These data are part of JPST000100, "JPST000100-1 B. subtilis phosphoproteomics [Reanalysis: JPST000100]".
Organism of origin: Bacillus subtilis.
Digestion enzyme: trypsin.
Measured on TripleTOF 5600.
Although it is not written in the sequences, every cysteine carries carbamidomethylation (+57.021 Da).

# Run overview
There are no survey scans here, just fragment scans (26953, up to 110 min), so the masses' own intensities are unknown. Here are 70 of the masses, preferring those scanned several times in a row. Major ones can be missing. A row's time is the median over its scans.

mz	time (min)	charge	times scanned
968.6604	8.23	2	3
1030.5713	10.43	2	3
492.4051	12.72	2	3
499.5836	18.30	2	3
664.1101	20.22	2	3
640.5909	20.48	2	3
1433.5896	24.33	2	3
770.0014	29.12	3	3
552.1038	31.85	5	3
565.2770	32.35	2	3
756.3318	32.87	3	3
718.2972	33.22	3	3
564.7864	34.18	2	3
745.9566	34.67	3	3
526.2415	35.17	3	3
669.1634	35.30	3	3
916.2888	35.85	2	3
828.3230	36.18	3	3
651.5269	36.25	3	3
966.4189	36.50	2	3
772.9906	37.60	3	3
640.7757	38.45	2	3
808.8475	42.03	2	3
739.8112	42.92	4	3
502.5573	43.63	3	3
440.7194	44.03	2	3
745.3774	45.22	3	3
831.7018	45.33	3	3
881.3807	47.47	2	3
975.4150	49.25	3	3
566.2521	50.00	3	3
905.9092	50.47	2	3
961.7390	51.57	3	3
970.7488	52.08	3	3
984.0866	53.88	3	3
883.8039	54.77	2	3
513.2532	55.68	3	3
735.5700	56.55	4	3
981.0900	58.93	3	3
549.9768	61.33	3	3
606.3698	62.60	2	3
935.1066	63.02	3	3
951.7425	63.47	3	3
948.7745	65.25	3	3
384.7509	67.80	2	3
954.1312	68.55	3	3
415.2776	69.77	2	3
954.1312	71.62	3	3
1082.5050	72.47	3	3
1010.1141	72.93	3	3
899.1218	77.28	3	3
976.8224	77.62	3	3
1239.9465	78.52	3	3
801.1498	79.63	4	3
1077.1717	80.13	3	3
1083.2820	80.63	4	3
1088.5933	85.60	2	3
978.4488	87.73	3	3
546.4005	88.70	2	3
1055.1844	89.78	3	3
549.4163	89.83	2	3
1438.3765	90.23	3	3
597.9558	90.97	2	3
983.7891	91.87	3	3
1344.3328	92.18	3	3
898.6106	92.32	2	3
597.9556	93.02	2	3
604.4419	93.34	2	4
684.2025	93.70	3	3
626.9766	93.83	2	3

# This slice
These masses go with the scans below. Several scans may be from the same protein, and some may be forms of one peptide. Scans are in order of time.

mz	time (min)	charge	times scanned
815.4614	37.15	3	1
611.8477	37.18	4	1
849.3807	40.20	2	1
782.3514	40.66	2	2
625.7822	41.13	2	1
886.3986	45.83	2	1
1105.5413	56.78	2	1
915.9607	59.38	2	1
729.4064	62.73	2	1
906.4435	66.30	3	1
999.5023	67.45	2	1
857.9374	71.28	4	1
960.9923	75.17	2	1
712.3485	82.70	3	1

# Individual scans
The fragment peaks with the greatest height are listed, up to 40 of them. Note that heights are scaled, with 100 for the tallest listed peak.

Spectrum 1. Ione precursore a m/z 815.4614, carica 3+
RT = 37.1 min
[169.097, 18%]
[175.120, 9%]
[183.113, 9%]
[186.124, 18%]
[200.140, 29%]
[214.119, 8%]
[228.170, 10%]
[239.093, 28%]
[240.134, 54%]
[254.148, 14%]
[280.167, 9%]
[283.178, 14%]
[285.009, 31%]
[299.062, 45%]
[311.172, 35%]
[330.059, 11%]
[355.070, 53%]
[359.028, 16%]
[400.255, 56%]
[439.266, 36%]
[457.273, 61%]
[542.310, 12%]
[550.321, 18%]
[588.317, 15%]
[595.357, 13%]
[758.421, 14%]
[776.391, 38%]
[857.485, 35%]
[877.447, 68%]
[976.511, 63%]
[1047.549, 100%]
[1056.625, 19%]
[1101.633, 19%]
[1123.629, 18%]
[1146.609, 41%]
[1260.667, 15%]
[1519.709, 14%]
Fragment matches: 400.255 -> y4, 457.273 -> y5 +G, 588.317 -> y6 +M, 776.391 -> y8 +ST, 877.447 -> y9 +T, 976.511 -> y10 +V, 1047.549 -> y11 +A, 1146.609 -> y12 +V, 1260.667 -> y13 +N, 200.140 -> b2 +AK, 439.266 -> b5 +PAA, 1056.625 -> b11, 228.170 -> y2-H2O, 183.113 -> b2-NH3, 280.167 -> b3-NH3, 169.097 -> int(PA), 186.124 -> int(KG), 214.119 -> int(NV), 240.134 -> int(PAA), 254.148 -> int(PGV), 311.172 -> int(PAAA)
Suggested sequence: AKPAAAKGVYVKNVAVTSTMGPGVK
Chance of being right: 0.99
Other candidates: none found
From: Large ribosomal subunit protein uL1 (rplA, Q06797)

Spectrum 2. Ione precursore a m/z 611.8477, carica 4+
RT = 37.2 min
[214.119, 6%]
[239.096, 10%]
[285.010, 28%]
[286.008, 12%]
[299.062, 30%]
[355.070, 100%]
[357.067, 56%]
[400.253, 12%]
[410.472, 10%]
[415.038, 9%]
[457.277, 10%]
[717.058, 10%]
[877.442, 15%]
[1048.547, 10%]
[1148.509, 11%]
Same neutral mass as scan 1, at another charge and at about the same time. Recurring here: that scan's y4, y5 and y9.
Fragment matches: 400.253 -> y4, 457.277 -> y5 +G, 877.442 -> y9
Suggested sequence: AKPAAAKGVYVKNVAVTSTMGPGVK
Chance of being right: 0.60
Other candidates: other (0.40)
From: Large ribosomal subunit protein uL1 (rplA, Q06797), if the peptide is right

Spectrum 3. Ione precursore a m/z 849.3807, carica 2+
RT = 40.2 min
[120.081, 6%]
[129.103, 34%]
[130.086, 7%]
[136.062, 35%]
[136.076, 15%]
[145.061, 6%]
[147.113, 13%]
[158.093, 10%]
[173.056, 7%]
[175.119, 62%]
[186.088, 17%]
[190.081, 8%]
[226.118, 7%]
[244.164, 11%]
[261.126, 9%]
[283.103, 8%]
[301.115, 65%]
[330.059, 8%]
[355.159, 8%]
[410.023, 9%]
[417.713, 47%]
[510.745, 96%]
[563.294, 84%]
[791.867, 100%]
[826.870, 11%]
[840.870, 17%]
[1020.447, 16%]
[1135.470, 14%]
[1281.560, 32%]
Fragment matches: 175.119 -> y1 +R, 563.294 -> y4 +TWT, 510.745 -> y8++, 791.867 -> y13++, 173.056 -> b2 +N(+0.98)G, 301.115 -> b3 +Q, 1020.447 -> b9, 1135.470 -> b10 +D, 158.093 -> y1-NH3, 1281.560 -> y10-NH3, 283.103 -> b3-H2O, 145.061 -> a2, 840.870 -> parent-NH3++, 186.088 -> int(GQ), 136.076 -> imm Y
Suggested sequence: N(+0.98)GQVYDADRDTWTR
Chance of being right: 0.99
Other candidates: none found
From: Fe(3+)-citrate-binding protein YfmC (yfmC, O34348)

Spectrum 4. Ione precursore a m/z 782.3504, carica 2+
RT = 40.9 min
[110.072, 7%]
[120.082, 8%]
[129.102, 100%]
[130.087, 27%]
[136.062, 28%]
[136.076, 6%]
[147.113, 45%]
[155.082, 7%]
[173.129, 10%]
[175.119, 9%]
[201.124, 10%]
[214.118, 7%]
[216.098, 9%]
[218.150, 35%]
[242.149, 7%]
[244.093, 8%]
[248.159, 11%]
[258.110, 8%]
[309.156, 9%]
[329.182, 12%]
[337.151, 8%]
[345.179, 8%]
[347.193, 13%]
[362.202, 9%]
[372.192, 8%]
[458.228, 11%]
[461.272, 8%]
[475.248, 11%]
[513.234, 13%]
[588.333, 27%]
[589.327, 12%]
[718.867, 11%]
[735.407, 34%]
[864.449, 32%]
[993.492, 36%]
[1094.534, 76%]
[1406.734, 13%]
Fragment matches: 147.113 -> y1 +K, 218.150 -> y2 +A, 347.193 -> y3 +E, 475.248 -> y4 +Q, 588.333 -> y5 +L, 735.407 -> y6 +F, 864.449 -> y7 +E, 993.492 -> y8 +E, 1094.534 -> y9 +T, 129.102 -> y1-H2O, 130.087 -> y1-NH3, 201.124 -> y2-NH3, 329.182 -> y3-H2O, 458.228 -> y4-NH3, 244.093 -> b3-H3PO4, 372.192 -> b4-H3PO4, 242.149 -> int(LQ), 258.110 -> int(QE), 120.082 -> imm F
Suggested sequence: SS(+79.97)SKTEEFLQEAK
Chance of being right: 0.45
Other candidates: SSS(+79.97)KTEEFLQEAK (0.35); S(+79.97)SSKTEEFLQEAK (0.20)
From: 6-phosphogluconate dehydrogenase, NADP(+)-dependent, decarboxylating (gndA, P80859)

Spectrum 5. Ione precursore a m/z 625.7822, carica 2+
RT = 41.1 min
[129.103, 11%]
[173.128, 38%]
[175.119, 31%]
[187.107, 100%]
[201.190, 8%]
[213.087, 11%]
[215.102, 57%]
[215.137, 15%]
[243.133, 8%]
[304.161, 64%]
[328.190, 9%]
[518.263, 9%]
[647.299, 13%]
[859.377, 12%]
Fragment matches: 175.119 -> y1 +R, 304.161 -> y2 +E, 518.263 -> y4 +VD, 647.299 -> y5 +E, 215.102 -> b2 +DV, 328.190 -> b3 +L, 859.377 -> y7-CH4SO, 187.107 -> a2, 215.137 -> int(LE-CO), 243.133 -> int(LE)
Suggested sequence: DVLEM(+15.99)EVDER
Chance of being right: 0.99
Other candidates: none found
From: Vegetative protein 296 (sufC, P80866)

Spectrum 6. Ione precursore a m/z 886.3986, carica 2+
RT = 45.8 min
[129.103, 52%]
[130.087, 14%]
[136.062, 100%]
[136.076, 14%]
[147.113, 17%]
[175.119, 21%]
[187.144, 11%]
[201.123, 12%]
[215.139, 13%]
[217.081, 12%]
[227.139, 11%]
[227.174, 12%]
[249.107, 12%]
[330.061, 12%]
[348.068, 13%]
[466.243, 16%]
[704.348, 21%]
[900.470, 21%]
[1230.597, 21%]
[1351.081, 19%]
Fragment matches: 175.119 -> y1 +R, 466.243 -> y3 +YQ, 704.348 -> y5 +TH, 217.081 -> b2 +SE, 900.470 -> y7-CH4SO, 1230.597 -> y10-CH4SO, 136.076 -> imm Y
Suggested sequence: SENFGCLM(+15.99)ITHYQR
Chance of being right: 0.90
Other candidates: none found
From: Vegetative protein 296 (sufC, P80866)

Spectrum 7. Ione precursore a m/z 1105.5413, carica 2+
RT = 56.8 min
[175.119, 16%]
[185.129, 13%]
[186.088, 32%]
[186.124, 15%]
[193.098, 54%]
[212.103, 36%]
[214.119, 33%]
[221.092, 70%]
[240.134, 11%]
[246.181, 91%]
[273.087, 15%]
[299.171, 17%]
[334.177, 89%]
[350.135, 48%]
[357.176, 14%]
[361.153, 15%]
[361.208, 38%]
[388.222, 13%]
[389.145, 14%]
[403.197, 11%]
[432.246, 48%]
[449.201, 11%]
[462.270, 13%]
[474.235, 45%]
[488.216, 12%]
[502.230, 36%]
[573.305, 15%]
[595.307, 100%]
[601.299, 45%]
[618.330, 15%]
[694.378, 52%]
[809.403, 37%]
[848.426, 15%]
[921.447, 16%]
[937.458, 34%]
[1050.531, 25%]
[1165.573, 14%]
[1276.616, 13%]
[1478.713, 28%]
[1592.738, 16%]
Fragment matches: 246.181 -> y2 +VK, 361.208 -> y3 +D, 432.246 -> y4 +A, 595.307 -> y5 +Y, 694.378 -> y6 +V, 809.403 -> y7 +D, 937.458 -> y8 +Q, 1165.573 -> y10 +DI, 1478.713 -> y13 +GQQ, 1592.738 -> y14 +N, 221.092 -> b2 +GY, 334.177 -> b3 +L, 618.330 -> b6 +ANV, 1276.616 -> y11-NH3, 502.230 -> b5-NH3, 601.299 -> b6-NH3, 193.098 -> a2, 185.129 -> int(LA), 186.088 -> int(AN), 186.124 -> int(NV-CO), 214.119 -> int(NV), 299.171 -> int(LAN), 350.135 -> int(YAD), 357.176 -> int(QDI), 449.201 -> int(DVYA)
Suggested sequence: GYLANVNGQQDIQDVYADVK
Chance of being right: 0.99
Other candidates: none found
From: Adenylate kinase (adk, P16304)

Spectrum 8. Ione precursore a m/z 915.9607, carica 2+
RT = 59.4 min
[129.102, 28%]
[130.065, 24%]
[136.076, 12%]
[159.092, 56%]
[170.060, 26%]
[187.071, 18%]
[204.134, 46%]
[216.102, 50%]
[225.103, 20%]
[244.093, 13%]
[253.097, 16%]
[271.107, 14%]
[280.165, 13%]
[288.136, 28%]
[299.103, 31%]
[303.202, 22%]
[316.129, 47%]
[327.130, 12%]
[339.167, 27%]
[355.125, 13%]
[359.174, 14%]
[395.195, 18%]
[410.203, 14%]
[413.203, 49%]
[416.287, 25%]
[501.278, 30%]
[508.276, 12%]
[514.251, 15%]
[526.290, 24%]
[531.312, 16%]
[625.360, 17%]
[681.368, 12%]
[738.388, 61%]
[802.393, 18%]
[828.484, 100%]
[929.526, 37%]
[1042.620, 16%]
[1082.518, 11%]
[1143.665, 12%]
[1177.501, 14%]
Fragment matches: 204.134 -> y2 +GK, 303.202 -> y3 +V, 416.287 -> y4 +L, 531.312 -> y5 +D, 828.484 -> y8 +PSL, 929.526 -> y9 +T, 1042.620 -> y10 +L, 1143.665 -> y11 +T, 316.129 -> b2 +WE, 129.102 -> y1-H2O, 288.136 -> a2, 244.093 -> int(EGG), 413.203 -> int(PSLD), 526.290 -> int(PSLDL), 625.360 -> int(PSLDLV), 159.092 -> imm W
Suggested sequence: WEEGGETLTPSLDLVGK
Chance of being right: 0.99
Other candidates: none found
From: Alkyl hydroperoxide reductase C (ahpC, P80239)

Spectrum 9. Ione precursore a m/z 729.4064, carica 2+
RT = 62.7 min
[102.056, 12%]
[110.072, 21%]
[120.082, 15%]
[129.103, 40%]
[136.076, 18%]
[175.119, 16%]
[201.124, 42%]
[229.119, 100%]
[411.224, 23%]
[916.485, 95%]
Fragment matches: 175.119 -> y1 +R, 916.485 -> y8, 229.119 -> b2 +VE, 411.224 -> b4-H2O, 201.124 -> a2, 102.056 -> imm E
Suggested sequence: VEVTIPMTDLALR
Chance of being right: 0.90
Other candidates: none found
From: Ribosome hibernation promotion factor (yvyD, P28368)

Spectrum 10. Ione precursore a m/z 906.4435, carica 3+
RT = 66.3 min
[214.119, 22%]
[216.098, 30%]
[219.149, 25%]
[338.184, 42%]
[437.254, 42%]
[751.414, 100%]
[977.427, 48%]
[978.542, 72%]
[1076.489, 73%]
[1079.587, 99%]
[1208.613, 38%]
Fragment matches: 338.184 -> y2 +YR, 437.254 -> y3 +V, 751.414 -> y6 +TNV, 978.542 -> y8 +NL, 1079.587 -> y9 +T, 1208.613 -> y10 +E, 977.427 -> b8, 1076.489 -> b9 +V, 214.119 -> int(NV), 216.098 -> int(TN)
Suggested sequence: NM(+15.99)LGHNFFVFTNAETNLTNVVYR
Chance of being right: 0.90
Other candidates: none found
From: Ribosome hibernation promotion factor (yvyD, P28368)

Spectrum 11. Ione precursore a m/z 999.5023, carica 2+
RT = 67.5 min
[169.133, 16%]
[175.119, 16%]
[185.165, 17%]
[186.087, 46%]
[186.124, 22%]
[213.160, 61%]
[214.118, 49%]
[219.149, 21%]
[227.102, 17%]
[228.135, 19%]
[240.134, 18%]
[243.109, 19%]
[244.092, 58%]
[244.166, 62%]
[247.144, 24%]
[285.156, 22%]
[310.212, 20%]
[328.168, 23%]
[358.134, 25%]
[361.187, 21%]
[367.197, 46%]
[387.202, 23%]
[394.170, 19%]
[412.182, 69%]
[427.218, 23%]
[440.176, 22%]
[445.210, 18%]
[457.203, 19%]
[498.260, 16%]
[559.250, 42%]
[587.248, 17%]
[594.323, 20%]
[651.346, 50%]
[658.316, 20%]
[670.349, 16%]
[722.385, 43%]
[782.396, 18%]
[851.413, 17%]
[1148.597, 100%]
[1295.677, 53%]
Fragment matches: 367.197 -> y3 +GYK, 594.323 -> y5 +NI, 651.346 -> y6 +G, 722.385 -> y7 +A, 851.413 -> y8 +E, 1148.597 -> y11 +PSL, 1295.677 -> y12 +F, 244.092 -> b3 +GDA, 358.134 -> b4 +N, 457.203 -> b5 +V, 440.176 -> b5-NH3, 587.248 -> b6-NH3, 243.109 -> int(AGN), 285.156 -> int(ANV), 361.187 -> int(NVF), 427.218 -> int(PSLE)
Suggested sequence: GDANVFVFPSLEAGNIGYK
Chance of being right: 0.99
Other candidates: none found
From: Phosphate acetyltransferase (pta, P39646)

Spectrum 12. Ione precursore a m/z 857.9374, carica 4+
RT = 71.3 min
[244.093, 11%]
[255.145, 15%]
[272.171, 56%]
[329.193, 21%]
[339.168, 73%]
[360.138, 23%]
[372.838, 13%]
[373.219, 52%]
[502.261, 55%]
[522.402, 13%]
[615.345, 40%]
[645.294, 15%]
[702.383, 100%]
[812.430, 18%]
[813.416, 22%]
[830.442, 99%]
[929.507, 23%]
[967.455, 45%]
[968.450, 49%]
Fragment matches: 272.171 -> y2 +PR, 373.219 -> y3 +T, 502.261 -> y4 +E, 615.345 -> y5 +L, 702.383 -> y6 +S, 830.442 -> y7 +Q, 929.507 -> y8 +V, 360.138 -> b3 +TEE, 255.145 -> y2-NH3, 812.430 -> y7-H2O, 813.416 -> y7-NH3
Suggested sequence: TEEFLQEAKGKNVVGTYSIEEFVQSLETPR
Chance of being right: 0.90
Other candidates: none found
From: 6-phosphogluconate dehydrogenase, NADP(+)-dependent, decarboxylating (gndA, P80859)

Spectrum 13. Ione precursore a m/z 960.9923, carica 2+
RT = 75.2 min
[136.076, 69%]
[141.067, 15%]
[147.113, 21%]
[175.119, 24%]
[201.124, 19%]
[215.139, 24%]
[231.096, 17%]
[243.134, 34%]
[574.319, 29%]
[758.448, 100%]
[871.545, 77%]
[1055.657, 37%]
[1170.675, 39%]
Fragment matches: 175.119 -> y1 +R, 758.448 -> y8, 871.545 -> y9 +I, 1055.657 -> y11 +AI, 1170.675 -> y12 +D, 243.134 -> b2 +LE, 215.139 -> a2, 201.124 -> int(LS), 231.096 -> int(ET), 136.076 -> imm Y
Suggested sequence: LETEDYDAIILAAAGLSR
Chance of being right: 0.90
Other candidates: none found
From: Porphobilinogen deaminase (hemC, P16616)

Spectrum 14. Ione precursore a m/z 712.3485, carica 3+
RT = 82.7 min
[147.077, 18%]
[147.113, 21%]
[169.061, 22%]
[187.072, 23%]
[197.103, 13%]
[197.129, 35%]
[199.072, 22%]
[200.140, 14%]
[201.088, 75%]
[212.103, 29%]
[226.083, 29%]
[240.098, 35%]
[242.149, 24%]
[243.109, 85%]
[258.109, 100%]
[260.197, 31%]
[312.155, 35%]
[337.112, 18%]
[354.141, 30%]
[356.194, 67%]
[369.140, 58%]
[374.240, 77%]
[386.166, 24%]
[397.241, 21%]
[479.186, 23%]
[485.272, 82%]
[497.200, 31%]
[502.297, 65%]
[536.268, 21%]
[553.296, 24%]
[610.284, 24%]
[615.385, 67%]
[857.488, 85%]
Fragment matches: 147.113 -> y1 +K, 260.197 -> y2 +L, 374.240 -> y3 +N, 502.297 -> y4 +Q, 615.385 -> y5 +L, 857.488 -> y7 +NQ, 187.072 -> b2 +EG, 258.109 -> b3 +A, 485.272 -> y4-NH3, 169.061 -> b2-H2O, 240.098 -> b3-H2O, 369.140 -> b4-H2O, 497.200 -> b5-H2O, 610.284 -> b6-H2O, 201.088 -> int(AE), 242.149 -> int(QI), 243.109 -> int(QN), 356.194 -> int(IQN), 386.166 -> int(GAEQ)
Suggested sequence: EGAEQIIS(+79.97)EIQNQLQNLK
Chance of being right: 0.90
Other candidates: none found
From: Transition state regulatory protein AbrB (abrB, P08874)

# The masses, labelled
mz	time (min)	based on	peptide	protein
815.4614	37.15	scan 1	AKPAAAKGVYVKNVAVTSTMGPGVK	rplA
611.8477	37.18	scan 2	AKPAAAKGVYVKNVAVTSTMGPGVK (uncertain)	rplA, if the peptide is right
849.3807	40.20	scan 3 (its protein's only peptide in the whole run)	N(+0.98)GQVYDADRDTWTR	yfmC (rests on one peptide)
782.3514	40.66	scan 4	SS(+79.97)SKTEEFLQEAK (site uncertain)	gndA
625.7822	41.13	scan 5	DVLEM(+15.99)EVDER	sufC
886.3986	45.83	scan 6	SENFGCLM(+15.99)ITHYQR	sufC
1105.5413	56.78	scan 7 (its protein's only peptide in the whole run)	GYLANVNGQQDIQDVYADVK	adk (rests on one peptide)
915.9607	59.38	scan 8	WEEGGETLTPSLDLVGK	ahpC
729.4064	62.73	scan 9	VEVTIPMTDLALR	yvyD
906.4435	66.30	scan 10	NM(+15.99)LGHNFFVFTNAETNLTNVVYR	yvyD
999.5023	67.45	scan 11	GDANVFVFPSLEAGNIGYK	pta
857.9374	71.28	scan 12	TEEFLQEAKGKNVVGTYSIEEFVQSLETPR	gndA
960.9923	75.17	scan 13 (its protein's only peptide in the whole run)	LETEDYDAIILAAAGLSR	hemC (rests on one peptide)
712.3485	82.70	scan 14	EGAEQIIS(+79.97)EIQNQLQNLK	abrB

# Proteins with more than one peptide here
- Scans 4 and 12: 2 peptides of 6-phosphogluconate dehydrogenase, NADP(+)-dependent, decarboxylating (gndA, P80859). These scans cover residues 35-68 of its 469 residues.
- Scans 5 and 6: 2 peptides of Vegetative protein 296 (sufC, P80866). These scans cover residues 70-79 and 195-208 of its 261 residues.
- Scans 9 and 10: 2 peptides of Ribosome hibernation promotion factor (yvyD, P28368). These scans cover residues 53-65 and 154-176 of its 189 residues.